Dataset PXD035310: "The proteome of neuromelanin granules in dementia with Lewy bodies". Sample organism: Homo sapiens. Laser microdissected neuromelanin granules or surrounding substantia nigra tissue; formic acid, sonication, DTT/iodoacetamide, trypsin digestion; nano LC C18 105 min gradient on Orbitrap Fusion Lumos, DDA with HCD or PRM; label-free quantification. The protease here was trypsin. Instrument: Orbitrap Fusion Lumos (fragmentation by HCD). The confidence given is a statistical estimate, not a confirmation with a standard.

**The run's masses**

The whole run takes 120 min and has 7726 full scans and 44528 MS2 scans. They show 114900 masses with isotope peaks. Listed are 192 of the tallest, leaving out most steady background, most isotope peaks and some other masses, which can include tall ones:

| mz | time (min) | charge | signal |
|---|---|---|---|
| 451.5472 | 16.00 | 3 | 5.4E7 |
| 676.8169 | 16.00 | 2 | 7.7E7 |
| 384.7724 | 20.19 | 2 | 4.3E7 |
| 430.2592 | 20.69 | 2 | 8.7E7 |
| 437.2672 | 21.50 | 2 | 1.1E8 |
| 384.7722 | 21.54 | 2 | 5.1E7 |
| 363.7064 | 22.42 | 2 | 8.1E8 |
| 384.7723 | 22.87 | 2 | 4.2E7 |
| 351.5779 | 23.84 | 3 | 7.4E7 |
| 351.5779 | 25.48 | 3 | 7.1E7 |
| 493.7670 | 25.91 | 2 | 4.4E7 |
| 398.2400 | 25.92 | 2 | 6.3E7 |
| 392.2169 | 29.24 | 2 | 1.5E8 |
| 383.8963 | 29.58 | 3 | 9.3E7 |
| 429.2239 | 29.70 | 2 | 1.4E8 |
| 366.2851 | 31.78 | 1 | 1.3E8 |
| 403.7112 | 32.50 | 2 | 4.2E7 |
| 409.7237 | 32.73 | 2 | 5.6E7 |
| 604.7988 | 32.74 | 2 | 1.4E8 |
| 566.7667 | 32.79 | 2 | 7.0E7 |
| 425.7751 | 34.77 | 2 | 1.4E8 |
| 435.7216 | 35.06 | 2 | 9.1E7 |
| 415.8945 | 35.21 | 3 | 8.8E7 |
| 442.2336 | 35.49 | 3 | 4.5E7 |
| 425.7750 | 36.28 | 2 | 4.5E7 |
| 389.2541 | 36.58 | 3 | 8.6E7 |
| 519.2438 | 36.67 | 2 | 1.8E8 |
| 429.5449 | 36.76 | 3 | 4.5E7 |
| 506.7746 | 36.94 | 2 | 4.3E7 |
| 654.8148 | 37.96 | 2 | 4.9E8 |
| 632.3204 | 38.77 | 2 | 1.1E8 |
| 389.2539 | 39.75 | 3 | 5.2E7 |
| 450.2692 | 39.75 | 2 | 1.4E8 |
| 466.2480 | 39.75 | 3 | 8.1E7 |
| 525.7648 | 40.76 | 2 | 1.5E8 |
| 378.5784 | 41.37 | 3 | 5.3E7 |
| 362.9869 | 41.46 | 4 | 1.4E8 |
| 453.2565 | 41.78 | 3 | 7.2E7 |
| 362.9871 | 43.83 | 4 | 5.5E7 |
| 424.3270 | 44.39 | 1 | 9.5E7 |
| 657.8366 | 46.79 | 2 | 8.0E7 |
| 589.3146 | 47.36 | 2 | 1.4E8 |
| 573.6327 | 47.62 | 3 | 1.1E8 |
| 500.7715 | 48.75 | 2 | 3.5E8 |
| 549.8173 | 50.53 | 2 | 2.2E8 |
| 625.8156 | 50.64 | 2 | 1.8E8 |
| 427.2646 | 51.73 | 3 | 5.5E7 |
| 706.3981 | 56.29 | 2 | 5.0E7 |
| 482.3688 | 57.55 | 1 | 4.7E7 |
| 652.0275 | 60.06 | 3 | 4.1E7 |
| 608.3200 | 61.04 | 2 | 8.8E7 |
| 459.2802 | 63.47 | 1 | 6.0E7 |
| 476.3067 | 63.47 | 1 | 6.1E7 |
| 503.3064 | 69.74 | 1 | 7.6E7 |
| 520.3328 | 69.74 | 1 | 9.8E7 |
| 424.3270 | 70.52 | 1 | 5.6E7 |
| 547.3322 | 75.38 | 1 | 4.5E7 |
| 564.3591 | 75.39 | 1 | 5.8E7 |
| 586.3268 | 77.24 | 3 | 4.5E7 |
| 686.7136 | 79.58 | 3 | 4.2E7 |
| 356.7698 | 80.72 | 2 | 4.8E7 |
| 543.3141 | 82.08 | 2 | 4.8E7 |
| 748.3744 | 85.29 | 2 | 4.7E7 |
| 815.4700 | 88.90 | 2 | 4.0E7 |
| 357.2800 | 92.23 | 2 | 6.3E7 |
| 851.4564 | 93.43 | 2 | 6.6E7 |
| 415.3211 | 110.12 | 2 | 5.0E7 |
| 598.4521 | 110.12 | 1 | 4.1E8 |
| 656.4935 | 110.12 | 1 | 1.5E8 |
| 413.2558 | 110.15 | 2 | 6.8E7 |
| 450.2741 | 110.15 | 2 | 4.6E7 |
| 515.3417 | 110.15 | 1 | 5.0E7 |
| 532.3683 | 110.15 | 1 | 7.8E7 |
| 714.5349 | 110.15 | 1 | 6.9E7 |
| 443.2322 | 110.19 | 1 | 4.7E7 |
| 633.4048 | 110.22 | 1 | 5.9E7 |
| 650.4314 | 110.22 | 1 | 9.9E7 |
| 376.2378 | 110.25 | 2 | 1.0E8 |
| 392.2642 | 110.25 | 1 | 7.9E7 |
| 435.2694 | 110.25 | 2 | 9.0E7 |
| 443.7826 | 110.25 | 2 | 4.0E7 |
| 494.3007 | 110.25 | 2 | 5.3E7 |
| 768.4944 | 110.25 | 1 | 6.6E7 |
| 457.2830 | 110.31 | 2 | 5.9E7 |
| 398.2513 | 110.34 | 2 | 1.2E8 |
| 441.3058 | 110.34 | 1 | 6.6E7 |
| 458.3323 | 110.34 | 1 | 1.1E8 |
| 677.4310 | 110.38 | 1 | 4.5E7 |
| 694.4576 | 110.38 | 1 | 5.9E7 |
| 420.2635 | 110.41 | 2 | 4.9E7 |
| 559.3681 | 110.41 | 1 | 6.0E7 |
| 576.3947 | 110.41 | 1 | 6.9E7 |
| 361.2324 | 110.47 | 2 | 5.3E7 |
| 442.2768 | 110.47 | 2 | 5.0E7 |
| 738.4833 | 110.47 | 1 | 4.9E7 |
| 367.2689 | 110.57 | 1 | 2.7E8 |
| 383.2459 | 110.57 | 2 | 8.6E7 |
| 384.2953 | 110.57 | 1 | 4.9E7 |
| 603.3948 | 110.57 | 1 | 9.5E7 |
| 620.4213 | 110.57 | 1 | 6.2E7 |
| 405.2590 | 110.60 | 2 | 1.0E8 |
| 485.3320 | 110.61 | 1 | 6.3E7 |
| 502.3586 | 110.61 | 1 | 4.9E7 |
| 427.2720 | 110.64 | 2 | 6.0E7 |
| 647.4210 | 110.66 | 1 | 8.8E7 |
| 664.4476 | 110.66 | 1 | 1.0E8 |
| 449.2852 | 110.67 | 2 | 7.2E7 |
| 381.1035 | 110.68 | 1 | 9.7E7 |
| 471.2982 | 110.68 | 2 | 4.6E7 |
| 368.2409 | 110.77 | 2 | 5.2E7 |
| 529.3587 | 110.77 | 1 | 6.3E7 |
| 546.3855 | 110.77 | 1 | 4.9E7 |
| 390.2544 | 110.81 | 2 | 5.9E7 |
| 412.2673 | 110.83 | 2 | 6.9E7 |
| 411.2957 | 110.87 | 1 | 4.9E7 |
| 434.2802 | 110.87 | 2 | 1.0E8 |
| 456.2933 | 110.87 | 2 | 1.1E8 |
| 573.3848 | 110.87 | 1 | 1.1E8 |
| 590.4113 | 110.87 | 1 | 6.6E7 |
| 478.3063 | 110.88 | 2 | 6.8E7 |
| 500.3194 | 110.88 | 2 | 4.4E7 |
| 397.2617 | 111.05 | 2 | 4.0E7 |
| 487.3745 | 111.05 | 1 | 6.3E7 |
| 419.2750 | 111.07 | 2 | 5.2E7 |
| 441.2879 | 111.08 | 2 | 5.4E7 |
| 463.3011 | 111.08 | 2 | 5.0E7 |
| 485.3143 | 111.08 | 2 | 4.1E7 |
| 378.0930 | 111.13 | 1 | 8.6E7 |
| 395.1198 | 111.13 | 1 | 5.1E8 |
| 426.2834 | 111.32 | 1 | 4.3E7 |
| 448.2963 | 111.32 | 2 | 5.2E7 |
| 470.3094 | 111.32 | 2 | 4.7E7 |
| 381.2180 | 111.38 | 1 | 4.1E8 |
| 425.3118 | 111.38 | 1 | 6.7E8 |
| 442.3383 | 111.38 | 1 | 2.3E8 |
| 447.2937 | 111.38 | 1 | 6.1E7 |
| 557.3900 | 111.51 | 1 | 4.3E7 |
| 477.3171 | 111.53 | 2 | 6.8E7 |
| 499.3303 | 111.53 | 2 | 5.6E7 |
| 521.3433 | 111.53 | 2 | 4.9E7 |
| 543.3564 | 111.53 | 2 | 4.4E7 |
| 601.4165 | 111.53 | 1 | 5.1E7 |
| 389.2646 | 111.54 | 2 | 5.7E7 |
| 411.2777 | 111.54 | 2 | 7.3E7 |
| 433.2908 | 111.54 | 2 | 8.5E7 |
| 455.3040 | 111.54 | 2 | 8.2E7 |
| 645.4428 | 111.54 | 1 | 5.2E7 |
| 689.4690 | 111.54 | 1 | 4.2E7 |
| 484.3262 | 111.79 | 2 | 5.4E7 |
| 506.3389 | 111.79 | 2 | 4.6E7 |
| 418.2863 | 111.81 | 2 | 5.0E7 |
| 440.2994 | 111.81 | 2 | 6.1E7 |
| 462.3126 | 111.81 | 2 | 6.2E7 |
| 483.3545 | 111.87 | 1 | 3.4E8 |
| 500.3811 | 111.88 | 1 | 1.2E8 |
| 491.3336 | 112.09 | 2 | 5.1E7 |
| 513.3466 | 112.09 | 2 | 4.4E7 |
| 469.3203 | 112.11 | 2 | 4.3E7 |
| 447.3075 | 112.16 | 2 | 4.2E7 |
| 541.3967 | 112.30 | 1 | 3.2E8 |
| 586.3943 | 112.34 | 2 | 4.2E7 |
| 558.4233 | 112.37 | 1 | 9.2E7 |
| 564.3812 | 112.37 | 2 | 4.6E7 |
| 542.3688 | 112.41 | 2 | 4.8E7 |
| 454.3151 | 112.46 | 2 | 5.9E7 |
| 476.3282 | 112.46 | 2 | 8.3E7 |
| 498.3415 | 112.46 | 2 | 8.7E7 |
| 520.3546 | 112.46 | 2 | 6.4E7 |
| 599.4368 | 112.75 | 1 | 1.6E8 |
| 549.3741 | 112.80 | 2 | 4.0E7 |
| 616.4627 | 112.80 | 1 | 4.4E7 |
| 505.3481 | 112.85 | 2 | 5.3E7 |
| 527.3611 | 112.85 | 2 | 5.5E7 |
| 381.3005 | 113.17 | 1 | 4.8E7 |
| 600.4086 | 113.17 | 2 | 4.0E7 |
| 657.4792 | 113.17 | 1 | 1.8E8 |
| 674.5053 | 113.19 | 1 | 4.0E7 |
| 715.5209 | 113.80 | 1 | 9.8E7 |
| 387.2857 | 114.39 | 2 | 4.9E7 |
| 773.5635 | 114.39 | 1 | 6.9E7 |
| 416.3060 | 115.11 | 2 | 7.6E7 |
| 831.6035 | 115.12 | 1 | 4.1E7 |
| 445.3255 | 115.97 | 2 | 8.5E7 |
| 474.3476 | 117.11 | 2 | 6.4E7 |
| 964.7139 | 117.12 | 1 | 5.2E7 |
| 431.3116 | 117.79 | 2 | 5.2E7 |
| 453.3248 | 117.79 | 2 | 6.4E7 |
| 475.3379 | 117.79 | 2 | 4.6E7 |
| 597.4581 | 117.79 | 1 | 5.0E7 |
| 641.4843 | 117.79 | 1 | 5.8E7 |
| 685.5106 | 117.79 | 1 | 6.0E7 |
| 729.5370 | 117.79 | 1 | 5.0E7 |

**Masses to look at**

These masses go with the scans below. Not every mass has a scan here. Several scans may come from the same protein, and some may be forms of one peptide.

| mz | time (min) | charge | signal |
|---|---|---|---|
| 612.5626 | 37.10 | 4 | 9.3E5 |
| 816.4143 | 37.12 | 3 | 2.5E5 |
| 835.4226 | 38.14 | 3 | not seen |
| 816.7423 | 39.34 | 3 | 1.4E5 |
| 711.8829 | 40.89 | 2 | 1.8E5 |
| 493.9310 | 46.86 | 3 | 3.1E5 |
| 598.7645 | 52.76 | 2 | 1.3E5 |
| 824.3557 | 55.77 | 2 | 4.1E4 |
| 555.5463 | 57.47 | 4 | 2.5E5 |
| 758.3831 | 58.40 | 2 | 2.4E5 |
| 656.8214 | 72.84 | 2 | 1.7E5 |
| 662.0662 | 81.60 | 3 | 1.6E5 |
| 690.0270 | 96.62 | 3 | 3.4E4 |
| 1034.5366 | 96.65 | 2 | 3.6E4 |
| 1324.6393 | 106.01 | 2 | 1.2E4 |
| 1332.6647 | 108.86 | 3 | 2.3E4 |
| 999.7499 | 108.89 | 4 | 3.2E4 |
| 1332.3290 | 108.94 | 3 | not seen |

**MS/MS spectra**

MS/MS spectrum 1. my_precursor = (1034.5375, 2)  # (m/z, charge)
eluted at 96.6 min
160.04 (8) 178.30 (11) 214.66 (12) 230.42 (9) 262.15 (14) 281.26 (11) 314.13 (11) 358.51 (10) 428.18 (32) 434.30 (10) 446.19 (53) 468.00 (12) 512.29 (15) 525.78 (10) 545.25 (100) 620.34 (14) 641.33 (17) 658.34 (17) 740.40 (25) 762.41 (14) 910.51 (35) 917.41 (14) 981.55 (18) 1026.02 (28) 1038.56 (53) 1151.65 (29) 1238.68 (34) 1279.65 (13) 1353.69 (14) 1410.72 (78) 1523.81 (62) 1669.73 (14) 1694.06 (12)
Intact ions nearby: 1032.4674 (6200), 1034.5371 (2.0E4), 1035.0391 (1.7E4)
First choice: [Formyl]-TTTNVLGDSLGAGIVEHLSR (prob. 0.85) / other (prob. 0.15)
From: Excitatory amino acid transporter 1 (SLC1A3, P43003)
Fragment matches: 262.15 -> y2, 314.13 -> b3-H2O, 428.18 -> b4-H2O, 446.19 -> b4, 512.29 -> y4, 545.25 -> b5, 641.33 -> y5, 658.34 -> b6, 740.40 -> y6, 762.41 -> y15 2+, 910.51 -> y8, 917.41 -> b9, 981.55 -> y9, 1026.02 -> precursor-NH3 2+, 1038.56 -> y10, 1151.65 -> y11, 1238.68 -> y12, 1410.72 -> y14, 1523.81 -> y15

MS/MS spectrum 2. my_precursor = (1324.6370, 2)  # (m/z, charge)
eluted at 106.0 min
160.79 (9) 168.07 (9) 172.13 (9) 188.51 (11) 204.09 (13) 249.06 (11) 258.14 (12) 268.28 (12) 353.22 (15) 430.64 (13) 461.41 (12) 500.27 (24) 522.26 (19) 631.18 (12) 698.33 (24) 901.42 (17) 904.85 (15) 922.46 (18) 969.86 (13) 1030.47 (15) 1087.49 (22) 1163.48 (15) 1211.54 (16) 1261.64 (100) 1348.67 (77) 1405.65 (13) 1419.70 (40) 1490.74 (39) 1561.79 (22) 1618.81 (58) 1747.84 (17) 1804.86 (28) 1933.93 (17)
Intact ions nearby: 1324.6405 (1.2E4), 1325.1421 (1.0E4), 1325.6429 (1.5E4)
First choice: [Carbamidomethyl]-LSLESEGAGEGAAASPELSALEEAFR (prob. 0.40) / other (prob. 0.60)
From: Tubulin polymerization-promoting protein (TPPP, O94811), if the peptide is right
Fragment matches: 258.14 -> b2, 353.22 -> b3-H2O, 500.27 -> b4, 522.26 -> y4, 698.33 -> b6-H2O, 901.42 -> b9, 922.46 -> y8, 1030.47 -> b10, 1087.49 -> b11, 1211.54 -> b13-H2O, 1261.64 -> y11, 1348.67 -> y12, 1419.70 -> y13, 1490.74 -> y14, 1561.79 -> y15, 1618.81 -> y16, 1747.84 -> y17, 1804.86 -> y18

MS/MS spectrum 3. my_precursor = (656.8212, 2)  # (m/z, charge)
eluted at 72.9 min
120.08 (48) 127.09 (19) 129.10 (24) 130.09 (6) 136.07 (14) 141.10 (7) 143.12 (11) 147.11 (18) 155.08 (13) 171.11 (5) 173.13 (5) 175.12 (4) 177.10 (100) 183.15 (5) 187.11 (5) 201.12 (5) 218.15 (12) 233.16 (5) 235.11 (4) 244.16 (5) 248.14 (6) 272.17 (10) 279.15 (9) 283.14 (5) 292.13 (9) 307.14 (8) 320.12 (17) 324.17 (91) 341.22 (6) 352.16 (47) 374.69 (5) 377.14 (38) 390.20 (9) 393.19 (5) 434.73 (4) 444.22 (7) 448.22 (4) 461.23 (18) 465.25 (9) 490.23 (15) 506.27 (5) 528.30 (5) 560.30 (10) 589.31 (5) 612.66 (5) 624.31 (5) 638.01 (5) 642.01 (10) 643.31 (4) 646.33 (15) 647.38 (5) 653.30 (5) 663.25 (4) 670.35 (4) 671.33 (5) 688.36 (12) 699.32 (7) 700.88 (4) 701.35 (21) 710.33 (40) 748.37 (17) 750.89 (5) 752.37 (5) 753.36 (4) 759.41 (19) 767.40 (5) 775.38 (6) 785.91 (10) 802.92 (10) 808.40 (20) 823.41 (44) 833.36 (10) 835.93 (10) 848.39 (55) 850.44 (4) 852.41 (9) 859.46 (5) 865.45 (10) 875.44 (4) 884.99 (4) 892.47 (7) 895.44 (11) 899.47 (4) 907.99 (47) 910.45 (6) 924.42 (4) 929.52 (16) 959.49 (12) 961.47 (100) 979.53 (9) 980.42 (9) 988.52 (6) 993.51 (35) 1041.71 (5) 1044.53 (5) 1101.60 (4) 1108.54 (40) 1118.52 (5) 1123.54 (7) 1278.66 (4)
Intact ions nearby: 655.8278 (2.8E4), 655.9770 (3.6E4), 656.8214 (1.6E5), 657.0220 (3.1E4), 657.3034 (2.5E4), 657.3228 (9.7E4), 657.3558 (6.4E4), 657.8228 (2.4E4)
First choice: [Carbamidomethyl]-FDGILGM[Oxidation]AYPR (prob. 0.75) / other (prob. 0.25)
From: Cathepsin D (CTSD, P07339), if the peptide is right
Fragment matches: 120.08 -> F immonium, 136.07 -> Y immonium, 175.12 -> y1, 177.10 -> a1, 272.17 -> y2, 292.13 -> a2, 320.12 -> b2, 341.22 -> int GILG, 377.14 -> b3, 490.23 -> b4, 506.27 -> y4, 589.31 -> y5-CH4SO, 646.33 -> y6-CH4SO, 653.30 -> y5, 710.33 -> y6, 759.41 -> y7-CH4SO, 823.41 -> y7, 929.52 -> y9-CH4SO, 993.51 -> y9, 1108.54 -> y10

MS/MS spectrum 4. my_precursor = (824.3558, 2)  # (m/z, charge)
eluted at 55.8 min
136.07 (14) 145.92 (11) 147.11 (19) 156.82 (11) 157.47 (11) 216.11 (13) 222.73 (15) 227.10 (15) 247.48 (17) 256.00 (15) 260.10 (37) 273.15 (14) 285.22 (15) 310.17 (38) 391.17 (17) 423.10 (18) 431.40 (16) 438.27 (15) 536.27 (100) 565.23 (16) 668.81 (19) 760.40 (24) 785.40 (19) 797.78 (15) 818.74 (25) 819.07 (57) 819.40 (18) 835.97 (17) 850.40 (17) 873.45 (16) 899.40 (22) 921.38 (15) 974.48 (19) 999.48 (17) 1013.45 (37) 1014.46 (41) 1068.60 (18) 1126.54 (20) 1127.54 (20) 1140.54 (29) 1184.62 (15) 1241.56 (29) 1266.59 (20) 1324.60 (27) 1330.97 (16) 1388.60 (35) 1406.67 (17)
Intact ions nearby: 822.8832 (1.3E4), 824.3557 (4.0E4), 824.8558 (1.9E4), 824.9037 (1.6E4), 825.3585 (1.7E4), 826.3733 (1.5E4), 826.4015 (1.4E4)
First choice: VC[Carbamidomethyl]M[Oxidation]DLNDTFPEYK (prob. 0.99)
From: Guanine deaminase (GDA, Q9Y2T3)
Fragment matches: 136.07 -> Y immonium, 147.11 -> y1, 260.10 -> b2, 310.17 -> y2, 423.10 -> int C[Carbamidomethyl]M[Oxidation]D, 536.27 -> y4, 899.40 -> y7, 1013.45 -> y8, 1014.46 -> y8 iso1, 1126.54 -> y9, 1127.54 -> y9 iso1, 1241.56 -> y10, 1324.60 -> y11-CH4SO, 1388.60 -> y11

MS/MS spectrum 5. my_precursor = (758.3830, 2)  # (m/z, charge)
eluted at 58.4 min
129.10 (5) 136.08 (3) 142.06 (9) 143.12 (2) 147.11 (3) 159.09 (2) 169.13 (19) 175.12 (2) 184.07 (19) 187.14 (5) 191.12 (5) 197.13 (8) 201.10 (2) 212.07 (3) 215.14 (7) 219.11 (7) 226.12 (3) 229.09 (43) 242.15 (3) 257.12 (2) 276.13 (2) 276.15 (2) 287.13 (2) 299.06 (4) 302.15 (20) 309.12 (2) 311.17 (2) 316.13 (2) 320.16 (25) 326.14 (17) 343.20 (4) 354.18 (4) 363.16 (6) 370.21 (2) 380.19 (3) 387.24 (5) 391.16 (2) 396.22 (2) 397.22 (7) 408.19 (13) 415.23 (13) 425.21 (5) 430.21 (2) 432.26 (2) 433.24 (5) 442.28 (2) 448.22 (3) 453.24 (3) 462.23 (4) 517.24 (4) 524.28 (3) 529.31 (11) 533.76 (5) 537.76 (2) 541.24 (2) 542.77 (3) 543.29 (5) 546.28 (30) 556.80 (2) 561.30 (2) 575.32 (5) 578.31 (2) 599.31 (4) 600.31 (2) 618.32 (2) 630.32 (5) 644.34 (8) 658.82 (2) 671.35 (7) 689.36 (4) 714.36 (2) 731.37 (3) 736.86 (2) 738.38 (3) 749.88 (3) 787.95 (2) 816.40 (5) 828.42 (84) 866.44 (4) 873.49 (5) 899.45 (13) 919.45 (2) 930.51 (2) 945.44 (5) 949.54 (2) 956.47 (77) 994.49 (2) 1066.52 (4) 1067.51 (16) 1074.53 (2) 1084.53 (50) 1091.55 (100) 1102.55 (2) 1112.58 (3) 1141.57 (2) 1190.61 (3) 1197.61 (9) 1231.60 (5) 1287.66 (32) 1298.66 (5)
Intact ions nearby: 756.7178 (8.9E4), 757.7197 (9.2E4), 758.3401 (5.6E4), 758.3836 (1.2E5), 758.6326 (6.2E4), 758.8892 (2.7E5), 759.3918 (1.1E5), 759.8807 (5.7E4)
First choice: [Carbamidomethyl]-GNPVPQQYLWEK (prob. 0.65) / other (prob. 0.35)
From: Cell adhesion molecule 3 (CADM3, Q8N126), if the peptide is right
Fragment matches: 129.10 -> y1-H2O, 136.08 -> Y immonium, 147.11 -> y1, 159.09 -> W immonium, 201.10 -> a2, 212.07 -> b2-NH3, 229.09 -> b2, 276.15 -> y2, 309.12 -> b3-NH3, 311.17 -> int NPV, 326.14 -> b3, 354.18 -> int PQQ, 397.22 -> a4, 408.19 -> b4-NH3, 425.21 -> b4, 453.24 -> int VPQQ, 462.23 -> y3, 517.24 -> int PQQY, 537.76 -> y8-NH3 2+, 546.28 -> y8 2+, 575.32 -> y4, 630.32 -> int PQQYL, 644.34 -> y10 2+, 738.38 -> y5, 816.40 -> int PQQYLW, 866.44 -> y6, 994.49 -> y7, 1074.53 -> y8-NH3, 1091.55 -> y8, 1190.61 -> y9, 1287.66 -> y10

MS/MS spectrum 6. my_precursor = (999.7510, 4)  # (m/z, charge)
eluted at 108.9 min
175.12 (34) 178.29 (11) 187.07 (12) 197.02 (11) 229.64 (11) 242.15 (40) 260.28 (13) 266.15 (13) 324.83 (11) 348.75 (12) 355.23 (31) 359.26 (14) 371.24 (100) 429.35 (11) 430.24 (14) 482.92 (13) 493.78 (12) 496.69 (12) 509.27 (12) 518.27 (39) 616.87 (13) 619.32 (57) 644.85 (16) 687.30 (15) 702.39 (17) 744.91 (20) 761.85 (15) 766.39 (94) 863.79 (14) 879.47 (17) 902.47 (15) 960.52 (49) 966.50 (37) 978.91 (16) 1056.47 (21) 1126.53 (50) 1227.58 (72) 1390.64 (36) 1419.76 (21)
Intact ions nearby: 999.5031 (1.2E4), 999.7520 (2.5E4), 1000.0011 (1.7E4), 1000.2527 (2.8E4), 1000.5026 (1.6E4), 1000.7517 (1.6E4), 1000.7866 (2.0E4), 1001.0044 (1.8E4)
First choice: IQLVTSTPHELSISISNVALADEGEYTC[Carbamidomethyl]SIFTM[Oxidation]PVR with an M+1 precursor (prob. 0.90)
From: Cell adhesion molecule 3 (CADM3, Q8N126)
Fragment matches: 175.12 -> y1, 187.07 -> int AD, 242.15 -> b2, 355.23 -> b3, 371.24 -> y3, 518.27 -> y4, 619.32 -> y5, 644.85 -> b12-H2O 2+, 702.39 -> y6-CH4SO, 744.91 -> b14-H2O 2+, 766.39 -> y6, 879.47 -> y7, 902.47 -> b17-NH3 2+, 960.52 -> b18 2+, 966.50 -> y8, 1126.53 -> y9, 1227.58 -> y10, 1390.64 -> y11

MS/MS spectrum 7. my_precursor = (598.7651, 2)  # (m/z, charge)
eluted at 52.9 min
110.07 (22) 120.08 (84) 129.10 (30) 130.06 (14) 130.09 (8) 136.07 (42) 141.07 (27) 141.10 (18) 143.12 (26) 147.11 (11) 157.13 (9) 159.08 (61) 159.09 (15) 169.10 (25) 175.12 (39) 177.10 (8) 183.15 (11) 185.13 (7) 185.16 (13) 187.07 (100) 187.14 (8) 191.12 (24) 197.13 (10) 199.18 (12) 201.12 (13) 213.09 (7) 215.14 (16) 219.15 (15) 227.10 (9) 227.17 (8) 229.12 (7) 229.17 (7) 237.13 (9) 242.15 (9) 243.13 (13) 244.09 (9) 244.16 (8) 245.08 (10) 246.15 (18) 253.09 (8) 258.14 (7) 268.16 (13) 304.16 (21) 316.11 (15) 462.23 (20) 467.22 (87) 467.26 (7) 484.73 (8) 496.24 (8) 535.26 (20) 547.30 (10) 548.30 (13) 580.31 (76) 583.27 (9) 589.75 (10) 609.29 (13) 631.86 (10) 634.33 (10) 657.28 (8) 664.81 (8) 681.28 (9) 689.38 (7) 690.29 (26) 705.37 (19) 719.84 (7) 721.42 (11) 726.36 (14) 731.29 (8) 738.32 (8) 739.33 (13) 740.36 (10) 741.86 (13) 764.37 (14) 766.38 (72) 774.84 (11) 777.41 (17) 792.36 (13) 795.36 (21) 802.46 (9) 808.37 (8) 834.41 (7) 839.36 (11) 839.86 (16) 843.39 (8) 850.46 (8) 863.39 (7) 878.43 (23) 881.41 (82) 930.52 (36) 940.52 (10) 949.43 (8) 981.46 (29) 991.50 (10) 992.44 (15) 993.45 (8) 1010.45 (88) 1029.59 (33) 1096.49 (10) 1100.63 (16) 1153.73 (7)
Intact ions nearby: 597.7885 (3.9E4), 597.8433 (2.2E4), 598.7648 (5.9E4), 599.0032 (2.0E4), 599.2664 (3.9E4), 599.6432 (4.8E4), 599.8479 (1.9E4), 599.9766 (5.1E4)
First choice: GEEDWLYER (prob. 0.99)
From: Pyridoxine-5'-phosphate oxidase (PNPO, Q9NVS9)
Fragment matches: 136.07 -> Y immonium, 159.08 -> a2, 159.09 -> W immonium, 175.12 -> y1, 187.07 -> b2, 304.16 -> y2, 316.11 -> b3, 467.22 -> y3, 580.31 -> y4, 589.75 -> precursor-H2O 2+, 766.38 -> y5, 881.41 -> y6, 992.44 -> y7-H2O, 1010.45 -> y7

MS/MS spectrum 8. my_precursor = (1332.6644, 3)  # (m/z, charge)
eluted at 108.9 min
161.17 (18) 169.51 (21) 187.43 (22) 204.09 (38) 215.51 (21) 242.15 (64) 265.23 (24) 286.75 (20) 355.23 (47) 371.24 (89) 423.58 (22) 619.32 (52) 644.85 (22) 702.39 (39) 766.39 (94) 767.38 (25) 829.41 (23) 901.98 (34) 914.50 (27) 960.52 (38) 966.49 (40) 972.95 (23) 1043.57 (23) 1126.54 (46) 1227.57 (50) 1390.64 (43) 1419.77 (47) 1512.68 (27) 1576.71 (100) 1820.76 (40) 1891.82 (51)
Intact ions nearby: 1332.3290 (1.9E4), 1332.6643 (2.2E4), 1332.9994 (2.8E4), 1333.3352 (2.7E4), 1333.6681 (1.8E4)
First choice: IQLVTSTPHELSISISNVALADEGEYTC[Carbamidomethyl]SIFTM[Oxidation]PVR with an M+1 precursor (prob. 0.90)
From: Cell adhesion molecule 3 (CADM3, Q8N126)
Fragment matches: 242.15 -> b2, 355.23 -> b3, 371.24 -> y3, 619.32 -> y5, 644.85 -> b12-H2O 2+, 702.39 -> y6-CH4SO, 766.39 -> y6, 901.98 -> b17-H2O 2+, 960.52 -> b18 2+, 966.49 -> y8, 1043.57 -> b20-H2O 2+, 1126.54 -> y9, 1227.57 -> y10, 1390.64 -> y11, 1419.77 -> b13, 1576.71 -> y13, 1820.76 -> y15, 1891.82 -> y16

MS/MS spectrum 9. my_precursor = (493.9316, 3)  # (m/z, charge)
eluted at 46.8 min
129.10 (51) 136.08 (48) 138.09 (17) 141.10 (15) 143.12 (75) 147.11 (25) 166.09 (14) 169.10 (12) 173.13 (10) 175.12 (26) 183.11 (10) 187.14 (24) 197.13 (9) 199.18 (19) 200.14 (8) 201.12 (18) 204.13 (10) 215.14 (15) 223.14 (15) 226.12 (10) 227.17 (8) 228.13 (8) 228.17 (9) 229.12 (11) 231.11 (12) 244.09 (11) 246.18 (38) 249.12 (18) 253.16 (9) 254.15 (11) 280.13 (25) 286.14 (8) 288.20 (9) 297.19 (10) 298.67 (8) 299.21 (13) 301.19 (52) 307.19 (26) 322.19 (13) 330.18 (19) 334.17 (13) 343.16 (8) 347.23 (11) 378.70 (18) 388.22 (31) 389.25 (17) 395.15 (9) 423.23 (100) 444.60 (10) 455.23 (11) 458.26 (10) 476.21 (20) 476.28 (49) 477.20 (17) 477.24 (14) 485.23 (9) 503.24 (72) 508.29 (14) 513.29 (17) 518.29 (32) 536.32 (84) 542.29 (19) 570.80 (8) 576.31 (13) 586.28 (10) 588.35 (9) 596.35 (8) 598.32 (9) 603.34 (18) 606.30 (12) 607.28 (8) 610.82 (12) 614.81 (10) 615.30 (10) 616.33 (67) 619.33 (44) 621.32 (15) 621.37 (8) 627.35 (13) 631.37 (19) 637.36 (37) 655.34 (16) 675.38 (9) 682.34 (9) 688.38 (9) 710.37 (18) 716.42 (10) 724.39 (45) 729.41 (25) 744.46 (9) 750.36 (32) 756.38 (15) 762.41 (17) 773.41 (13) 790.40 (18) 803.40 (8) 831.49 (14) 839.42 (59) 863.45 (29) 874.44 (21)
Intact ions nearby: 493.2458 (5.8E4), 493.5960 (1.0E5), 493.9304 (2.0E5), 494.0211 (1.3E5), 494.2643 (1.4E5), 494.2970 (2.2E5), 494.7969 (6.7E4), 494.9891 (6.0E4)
First choice: [Carbamidomethyl]-IKNEVDSTLTFR (prob. 0.75) / other (prob. 0.25)
From: Succinate dehydrogenase [ubiquinone] iron-sulfur subunit, mitochondrial (SDHB, P21912), if the peptide is right
Fragment matches: 141.10 -> b2-H2O 2+, 143.12 -> a1, 175.12 -> y1, 299.21 -> b2, 322.19 -> y2, 343.16 -> int NEV, 378.70 -> b6 2+, 423.23 -> y3, 536.32 -> y4, 542.29 -> b4, 570.80 -> b10-H2O 2+, 637.36 -> y5, 655.34 -> y11 2+, 724.39 -> y6, 756.38 -> b6, 839.42 -> y7
Apparently also in the isolation window: TKEVYELLDSPGK [z=3] - 147.11 -> y1, 204.13 -> y2, 301.19 -> y3, 388.22 -> y4, 458.26 -> b4, 503.24 -> y5, 616.33 -> y6, 621.32 -> b5, 729.41 -> y7, 750.36 -> b6, 863.45 -> b7

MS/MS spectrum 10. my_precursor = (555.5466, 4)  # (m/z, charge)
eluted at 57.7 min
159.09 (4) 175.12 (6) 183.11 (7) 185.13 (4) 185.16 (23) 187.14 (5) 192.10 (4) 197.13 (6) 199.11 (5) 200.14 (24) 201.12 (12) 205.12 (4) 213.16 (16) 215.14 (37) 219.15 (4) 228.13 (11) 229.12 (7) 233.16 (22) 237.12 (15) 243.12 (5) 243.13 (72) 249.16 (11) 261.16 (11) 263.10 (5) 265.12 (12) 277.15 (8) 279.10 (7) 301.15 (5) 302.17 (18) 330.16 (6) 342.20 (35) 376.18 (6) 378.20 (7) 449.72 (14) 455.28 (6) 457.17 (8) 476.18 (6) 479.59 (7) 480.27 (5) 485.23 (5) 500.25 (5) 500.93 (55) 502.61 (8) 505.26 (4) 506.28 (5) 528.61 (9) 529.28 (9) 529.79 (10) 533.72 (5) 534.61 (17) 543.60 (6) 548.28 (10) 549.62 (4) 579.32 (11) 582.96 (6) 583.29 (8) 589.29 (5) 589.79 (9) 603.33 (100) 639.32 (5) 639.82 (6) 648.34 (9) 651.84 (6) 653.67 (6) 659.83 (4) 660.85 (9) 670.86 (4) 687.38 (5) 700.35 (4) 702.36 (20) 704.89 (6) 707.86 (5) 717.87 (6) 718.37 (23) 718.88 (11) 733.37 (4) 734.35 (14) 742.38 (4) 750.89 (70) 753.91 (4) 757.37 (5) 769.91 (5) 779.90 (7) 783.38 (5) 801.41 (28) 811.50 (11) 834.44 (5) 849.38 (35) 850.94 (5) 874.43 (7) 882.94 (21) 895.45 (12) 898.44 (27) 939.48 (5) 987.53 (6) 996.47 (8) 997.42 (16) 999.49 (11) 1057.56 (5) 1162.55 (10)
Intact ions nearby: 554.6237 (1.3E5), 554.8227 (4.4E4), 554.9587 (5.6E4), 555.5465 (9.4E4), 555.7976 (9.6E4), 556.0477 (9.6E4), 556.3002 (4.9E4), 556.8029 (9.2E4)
First choice: IEVLYTPTAM[Oxidation]IRPDPPHPR (prob. 0.99)
From: Cell adhesion molecule 3 (CADM3, Q8N126)
Fragment matches: 175.12 -> y1, 185.16 -> int VL-CO, 199.11 -> int TP, 201.12 -> int EV-CO, 205.12 -> y3 2+, 213.16 -> int VL, 215.14 -> a2, 229.12 -> int EV, 237.12 -> int YT-CO, 243.13 -> b2, 249.16 -> int LY-CO, 265.12 -> int YT, 277.15 -> int LY, 302.17 -> y5 2+, 342.20 -> b3, 378.20 -> int LYT, 455.28 -> b4, 500.93 -> y13 3+, 505.26 -> int EVLY, 506.28 -> y4, 534.61 -> y14 3+, 603.33 -> y5, 651.84 -> y11 2+, 700.35 -> y6-H2O, 702.36 -> y12 2+, 750.89 -> y13 2+, 801.41 -> y14 2+, 850.94 -> y15-CH4SO 2+, 874.43 -> y15-NH3 2+, 882.94 -> y15 2+, 939.48 -> y16 2+

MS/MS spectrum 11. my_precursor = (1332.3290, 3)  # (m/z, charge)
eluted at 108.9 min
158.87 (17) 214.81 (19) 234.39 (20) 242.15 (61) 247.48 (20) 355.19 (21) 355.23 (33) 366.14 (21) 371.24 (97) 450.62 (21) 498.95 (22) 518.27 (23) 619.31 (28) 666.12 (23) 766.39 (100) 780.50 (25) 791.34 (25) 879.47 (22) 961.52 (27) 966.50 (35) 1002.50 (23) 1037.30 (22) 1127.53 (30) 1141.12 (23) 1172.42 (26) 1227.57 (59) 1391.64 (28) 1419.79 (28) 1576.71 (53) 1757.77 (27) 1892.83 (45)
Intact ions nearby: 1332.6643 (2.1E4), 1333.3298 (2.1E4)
First choice: IQLVTSTPHELSISISNVALADEGEYTC[Carbamidomethyl]SIFTM[Oxidation]PVR (prob. 0.90)
From: Cell adhesion molecule 3 (CADM3, Q8N126)
Fragment matches: 242.15 -> b2, 355.23 -> b3, 371.24 -> y3, 518.27 -> y4, 619.31 -> y5, 766.39 -> y6, 879.47 -> y7, 966.50 -> y8, 1227.57 -> y10, 1419.79 -> b13, 1576.71 -> y13

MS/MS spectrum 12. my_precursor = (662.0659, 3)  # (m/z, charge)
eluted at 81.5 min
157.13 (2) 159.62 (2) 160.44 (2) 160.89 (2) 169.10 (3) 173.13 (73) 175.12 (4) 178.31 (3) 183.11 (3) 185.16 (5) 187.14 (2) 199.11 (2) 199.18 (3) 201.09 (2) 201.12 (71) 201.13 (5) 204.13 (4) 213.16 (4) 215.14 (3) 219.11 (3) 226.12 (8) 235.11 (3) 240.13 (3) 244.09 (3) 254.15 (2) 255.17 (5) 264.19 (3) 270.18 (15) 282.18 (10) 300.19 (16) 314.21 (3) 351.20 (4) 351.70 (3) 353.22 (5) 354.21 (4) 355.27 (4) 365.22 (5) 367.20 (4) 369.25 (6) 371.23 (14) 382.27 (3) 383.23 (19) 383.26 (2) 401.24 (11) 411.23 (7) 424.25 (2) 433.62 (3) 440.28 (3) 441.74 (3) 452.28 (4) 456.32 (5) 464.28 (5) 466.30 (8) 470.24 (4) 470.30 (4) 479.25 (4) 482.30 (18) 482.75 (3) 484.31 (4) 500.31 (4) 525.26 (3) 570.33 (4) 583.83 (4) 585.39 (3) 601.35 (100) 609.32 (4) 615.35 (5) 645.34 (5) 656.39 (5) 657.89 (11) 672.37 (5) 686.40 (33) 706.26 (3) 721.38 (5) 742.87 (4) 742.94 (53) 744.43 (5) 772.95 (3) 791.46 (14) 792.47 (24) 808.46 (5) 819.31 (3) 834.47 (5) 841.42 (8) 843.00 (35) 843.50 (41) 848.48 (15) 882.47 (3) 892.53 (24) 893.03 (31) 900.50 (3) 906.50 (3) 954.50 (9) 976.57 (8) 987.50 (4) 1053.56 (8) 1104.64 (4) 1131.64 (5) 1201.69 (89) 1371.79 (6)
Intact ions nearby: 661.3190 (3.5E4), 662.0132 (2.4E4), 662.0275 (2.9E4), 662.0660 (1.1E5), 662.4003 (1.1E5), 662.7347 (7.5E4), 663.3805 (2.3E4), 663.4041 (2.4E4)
First choice: no confident match

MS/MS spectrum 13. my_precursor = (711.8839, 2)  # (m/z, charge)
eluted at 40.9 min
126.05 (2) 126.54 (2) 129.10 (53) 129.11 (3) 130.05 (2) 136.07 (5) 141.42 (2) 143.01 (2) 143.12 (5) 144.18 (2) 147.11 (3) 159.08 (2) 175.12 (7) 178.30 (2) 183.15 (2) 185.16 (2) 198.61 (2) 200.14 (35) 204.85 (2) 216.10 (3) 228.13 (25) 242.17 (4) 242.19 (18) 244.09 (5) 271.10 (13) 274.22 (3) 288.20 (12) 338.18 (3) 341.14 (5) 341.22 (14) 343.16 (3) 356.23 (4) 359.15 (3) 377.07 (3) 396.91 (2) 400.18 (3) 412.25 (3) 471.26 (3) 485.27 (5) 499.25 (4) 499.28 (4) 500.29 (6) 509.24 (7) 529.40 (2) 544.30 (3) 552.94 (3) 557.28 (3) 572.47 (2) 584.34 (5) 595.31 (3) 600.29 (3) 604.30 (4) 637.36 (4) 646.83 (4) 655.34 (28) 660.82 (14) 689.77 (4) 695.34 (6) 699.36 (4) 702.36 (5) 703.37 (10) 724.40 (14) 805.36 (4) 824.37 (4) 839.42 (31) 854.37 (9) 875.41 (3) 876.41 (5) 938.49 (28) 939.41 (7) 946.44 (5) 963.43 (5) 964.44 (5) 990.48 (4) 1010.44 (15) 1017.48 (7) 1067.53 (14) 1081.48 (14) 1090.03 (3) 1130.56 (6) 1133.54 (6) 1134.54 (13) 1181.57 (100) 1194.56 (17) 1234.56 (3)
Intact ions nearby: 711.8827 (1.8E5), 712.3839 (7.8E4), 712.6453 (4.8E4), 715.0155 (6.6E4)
First choice: IKNEVDSTLTFR (prob. 0.99)
From: Succinate dehydrogenase [ubiquinone] iron-sulfur subunit, mitochondrial (SDHB, P21912)
Fragment matches: 175.12 -> y1, 242.19 -> b2, 343.16 -> int NEV, 356.23 -> b3, 485.27 -> b4, 584.34 -> b5, 637.36 -> y5, 646.83 -> y11-NH3 2+, 655.34 -> y11 2+, 699.36 -> b6, 703.37 -> precursor-NH3 2+, 724.40 -> y6, 839.42 -> y7, 938.49 -> y8, 1067.53 -> y9, 1181.57 -> y10

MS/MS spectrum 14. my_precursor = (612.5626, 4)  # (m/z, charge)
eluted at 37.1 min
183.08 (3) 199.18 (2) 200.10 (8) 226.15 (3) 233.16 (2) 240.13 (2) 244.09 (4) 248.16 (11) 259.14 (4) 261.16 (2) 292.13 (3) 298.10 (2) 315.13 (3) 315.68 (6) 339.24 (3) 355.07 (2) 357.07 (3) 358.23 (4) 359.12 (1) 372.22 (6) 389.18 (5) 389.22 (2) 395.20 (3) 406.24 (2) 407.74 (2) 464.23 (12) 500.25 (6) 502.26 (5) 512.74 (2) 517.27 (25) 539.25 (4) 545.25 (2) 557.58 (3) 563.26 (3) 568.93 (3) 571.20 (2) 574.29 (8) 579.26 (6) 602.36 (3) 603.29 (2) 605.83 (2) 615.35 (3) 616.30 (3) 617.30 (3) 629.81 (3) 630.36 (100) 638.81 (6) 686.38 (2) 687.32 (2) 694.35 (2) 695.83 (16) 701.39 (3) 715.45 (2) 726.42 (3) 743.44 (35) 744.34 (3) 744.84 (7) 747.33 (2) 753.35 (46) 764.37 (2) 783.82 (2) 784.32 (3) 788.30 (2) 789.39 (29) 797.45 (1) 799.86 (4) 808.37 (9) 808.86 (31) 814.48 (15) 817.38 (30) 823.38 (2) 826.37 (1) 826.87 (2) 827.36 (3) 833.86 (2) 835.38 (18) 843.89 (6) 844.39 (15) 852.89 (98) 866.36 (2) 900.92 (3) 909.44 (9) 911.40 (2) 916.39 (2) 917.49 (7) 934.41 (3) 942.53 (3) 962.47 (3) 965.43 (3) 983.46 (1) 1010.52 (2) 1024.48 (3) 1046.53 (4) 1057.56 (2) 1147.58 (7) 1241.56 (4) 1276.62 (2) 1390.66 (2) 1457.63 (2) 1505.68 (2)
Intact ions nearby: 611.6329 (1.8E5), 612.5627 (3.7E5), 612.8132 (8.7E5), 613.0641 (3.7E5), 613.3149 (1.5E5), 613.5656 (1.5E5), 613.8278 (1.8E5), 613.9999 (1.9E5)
First choice: KPYQLIAQDNETEKPIDSETK (prob. 0.99)
From: Excitatory amino acid transporter 1 (SLC1A3, P43003)
Fragment matches: 200.10 -> int AQ, 226.15 -> b2, 244.09 -> int QD, 248.16 -> y2, 259.14 -> b4 2+, 292.13 -> int YQ, 315.13 -> int AQD, 315.68 -> b5 2+, 339.24 -> int KPI, 359.12 -> int DNE, 372.22 -> b6 2+, 389.18 -> int PYQ, 389.22 -> b3, 395.20 -> y7 2+, 407.74 -> b7 2+, 464.23 -> y4, 500.25 -> b4-NH3, 502.26 -> int PYQL, 517.27 -> b4, 545.25 -> y14 3+, 568.93 -> y15 3+, 574.29 -> y10 2+, 579.26 -> y5, 602.36 -> a5, 615.35 -> int PYQLI, 629.81 -> y11-H2O 2+, 630.36 -> b5, 638.81 -> y11 2+, 686.38 -> int PYQLIA, 687.32 -> y12-NH3 2+, 695.83 -> y12 2+, 715.45 -> a6, 726.42 -> b6-NH3, 743.44 -> b6, 744.34 -> y13-H2O 2+, 744.84 -> y13-NH3 2+, 753.35 -> y13 2+, 789.39 -> y7, 797.45 -> b7-NH3, 808.37 -> y14-H2O 2+, 808.86 -> y14-NH3 2+, 814.48 -> b7, 817.38 -> y14 2+, 843.89 -> y15-H2O 2+, 844.39 -> y15-NH3 2+, 852.89 -> y15 2+, 900.92 -> y16-NH3 2+, 909.44 -> y16 2+, 917.49 -> y8, 942.53 -> b8, 1046.53 -> y9, 1057.56 -> b9, 1147.58 -> y10, 1276.62 -> y11, 1390.66 -> y12, 1505.68 -> y13

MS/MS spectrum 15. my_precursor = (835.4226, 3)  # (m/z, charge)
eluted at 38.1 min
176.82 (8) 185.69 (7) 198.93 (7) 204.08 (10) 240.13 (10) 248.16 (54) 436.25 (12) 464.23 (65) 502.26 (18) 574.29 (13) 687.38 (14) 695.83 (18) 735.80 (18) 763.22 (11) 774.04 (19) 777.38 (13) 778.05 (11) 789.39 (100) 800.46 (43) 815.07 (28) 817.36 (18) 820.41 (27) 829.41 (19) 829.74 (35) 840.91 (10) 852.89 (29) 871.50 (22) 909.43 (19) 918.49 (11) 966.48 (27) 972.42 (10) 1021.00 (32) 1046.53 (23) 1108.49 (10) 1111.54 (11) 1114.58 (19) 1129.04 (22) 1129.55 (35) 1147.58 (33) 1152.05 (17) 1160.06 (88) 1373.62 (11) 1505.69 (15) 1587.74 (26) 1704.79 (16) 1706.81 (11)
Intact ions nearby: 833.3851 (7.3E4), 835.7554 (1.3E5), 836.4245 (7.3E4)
Compared with scan 14, this peptide measures about 57.02 Da heavier. Recurring here: scan 14's y4, y7, y9, y10, y12 2+, y13, y15 2+ and y16 2+. Shifted by that mass, divided by the ion's charge: that scan's b4 to 574.29, b5 to 687.38, b6 to 800.46, b7 to 871.50, b7 2+ to 436.25.
First choice: [Carbamidomethyl]-KPYQLIAQDNETEKPIDSETK (prob. 0.80) / K[Carbamidomethyl]PYQLIAQDNETEKPIDSETK (prob. 0.10)
The peaks do not settle the modification site.
From: Excitatory amino acid transporter 1 (SLC1A3, P43003)
Fragment matches (top candidate): 248.16 -> y2, 436.25 -> b7 2+, 464.23 -> y4, 502.26 -> int PYQL, 574.29 -> b4, 687.38 -> b5, 695.83 -> y12 2+, 789.39 -> y7, 800.46 -> b6, 829.41 -> precursor-H2O 3+, 829.74 -> precursor-NH3 3+, 852.89 -> y15 2+, 871.50 -> b7, 909.43 -> y16 2+, 1021.00 -> b17 2+, 1046.53 -> y9, 1111.54 -> y19 2+, 1114.58 -> b9, 1129.04 -> b19 2+, 1129.55 -> b19 2+ iso1, 1147.58 -> y10, 1160.06 -> y20 2+, 1505.69 -> y13, 1587.74 -> b13, 1704.79 -> y15

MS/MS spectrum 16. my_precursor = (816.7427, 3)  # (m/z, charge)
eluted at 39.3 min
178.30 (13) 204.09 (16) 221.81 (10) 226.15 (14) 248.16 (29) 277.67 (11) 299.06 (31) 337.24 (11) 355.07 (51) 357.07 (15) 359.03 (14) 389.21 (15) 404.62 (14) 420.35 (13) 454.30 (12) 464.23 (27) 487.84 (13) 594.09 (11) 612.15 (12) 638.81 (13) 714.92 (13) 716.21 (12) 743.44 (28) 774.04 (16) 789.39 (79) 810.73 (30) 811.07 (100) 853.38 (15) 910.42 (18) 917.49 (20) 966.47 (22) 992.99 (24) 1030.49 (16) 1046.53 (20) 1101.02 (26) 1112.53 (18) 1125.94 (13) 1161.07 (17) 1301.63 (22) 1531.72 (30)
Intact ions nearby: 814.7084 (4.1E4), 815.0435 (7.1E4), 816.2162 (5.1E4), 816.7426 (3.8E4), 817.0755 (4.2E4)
Against scan 14, this peptide measures about 0.98 Da heavier. Recurring here: scan 14's b3, b6, y2, y4, y7, y8, y9 and y11 2+. Shifted by that mass, divided by the ion's charge: that scan's y15 2+ to 853.38.
First choice: KPYQLIAQDN[Deamidated]ETEKPIDSETK (prob. 0.85) / KPYQLIAQ[Deamidated]DNETEKPIDSETK (prob. 0.10)
The peaks do not settle the modification site.
From: Excitatory amino acid transporter 1 (SLC1A3, P43003)
Fragment matches (top candidate): 226.15 -> b2, 248.16 -> y2, 389.21 -> b3, 464.23 -> y4, 638.81 -> y11 2+, 743.44 -> b6, 774.04 -> y20 3+, 789.39 -> y7, 810.73 -> precursor-H2O 3+, 811.07 -> precursor-NH3 3+, 853.38 -> y15 2+, 917.49 -> y8, 966.47 -> y17 2+, 992.99 -> b17 2+, 1030.49 -> y18 2+, 1046.53 -> y9, 1101.02 -> b19 2+, 1301.63 -> b11, 1531.72 -> b13

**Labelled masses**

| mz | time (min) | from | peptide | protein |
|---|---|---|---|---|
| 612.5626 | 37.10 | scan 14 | KPYQLIAQDNETEKPIDSETK | SLC1A3 |
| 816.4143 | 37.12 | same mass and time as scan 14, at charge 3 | KPYQLIAQDNETEKPIDSETK | SLC1A3 |
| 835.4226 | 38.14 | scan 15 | [Carbamidomethyl]-KPYQLIAQDNETEKPIDSETK (site uncertain) | SLC1A3 |
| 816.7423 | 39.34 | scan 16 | KPYQLIAQDN[Deamidated]ETEKPIDSETK (site uncertain) | SLC1A3 |
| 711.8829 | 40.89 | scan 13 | IKNEVDSTLTFR | SDHB |
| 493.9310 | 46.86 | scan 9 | [Carbamidomethyl]-IKNEVDSTLTFR (uncertain) | SDHB, if the peptide is right |
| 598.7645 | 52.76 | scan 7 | GEEDWLYER | PNPO |
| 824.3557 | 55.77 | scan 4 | VC[Carbamidomethyl]M[Oxidation]DLNDTFPEYK | GDA |
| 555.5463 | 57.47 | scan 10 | IEVLYTPTAM[Oxidation]IRPDPPHPR | CADM3 |
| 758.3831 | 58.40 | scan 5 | [Carbamidomethyl]-GNPVPQQYLWEK (uncertain) | CADM3, if the peptide is right |
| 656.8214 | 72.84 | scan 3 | [Carbamidomethyl]-FDGILGM[Oxidation]AYPR (uncertain) | CTSD, if the peptide is right |
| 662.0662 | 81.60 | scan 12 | unknown | - |
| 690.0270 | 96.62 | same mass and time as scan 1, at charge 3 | [Formyl]-TTTNVLGDSLGAGIVEHLSR | SLC1A3 |
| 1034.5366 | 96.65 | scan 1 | [Formyl]-TTTNVLGDSLGAGIVEHLSR | SLC1A3 |
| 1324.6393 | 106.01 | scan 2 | [Carbamidomethyl]-LSLESEGAGEGAAASPELSALEEAFR (only a guess) | TPPP, if the peptide is right |
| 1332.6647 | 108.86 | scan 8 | IQLVTSTPHELSISISNVALADEGEYTC[Carbamidomethyl]SIFTM[Oxidation]PVR with an M+1 precursor | CADM3 |
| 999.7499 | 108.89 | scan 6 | IQLVTSTPHELSISISNVALADEGEYTC[Carbamidomethyl]SIFTM[Oxidation]PVR with an M+1 precursor | CADM3 |
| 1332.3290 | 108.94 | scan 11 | IQLVTSTPHELSISISNVALADEGEYTC[Carbamidomethyl]SIFTM[Oxidation]PVR | CADM3 |

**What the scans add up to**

- Scans 1, 14, 15 and 16: 2 peptides of Excitatory amino acid transporter 1 (SLC1A3, P43003). These scans cover residues 480-499 and 521-541 of its 542 residues.
- Scans 6, 8, 10 and 11: 2 peptides of Cell adhesion molecule 3 (CADM3, Q8N126). These scans cover residues 83-118 and 227-245 of its 398 residues. Scan 5 may belong here too.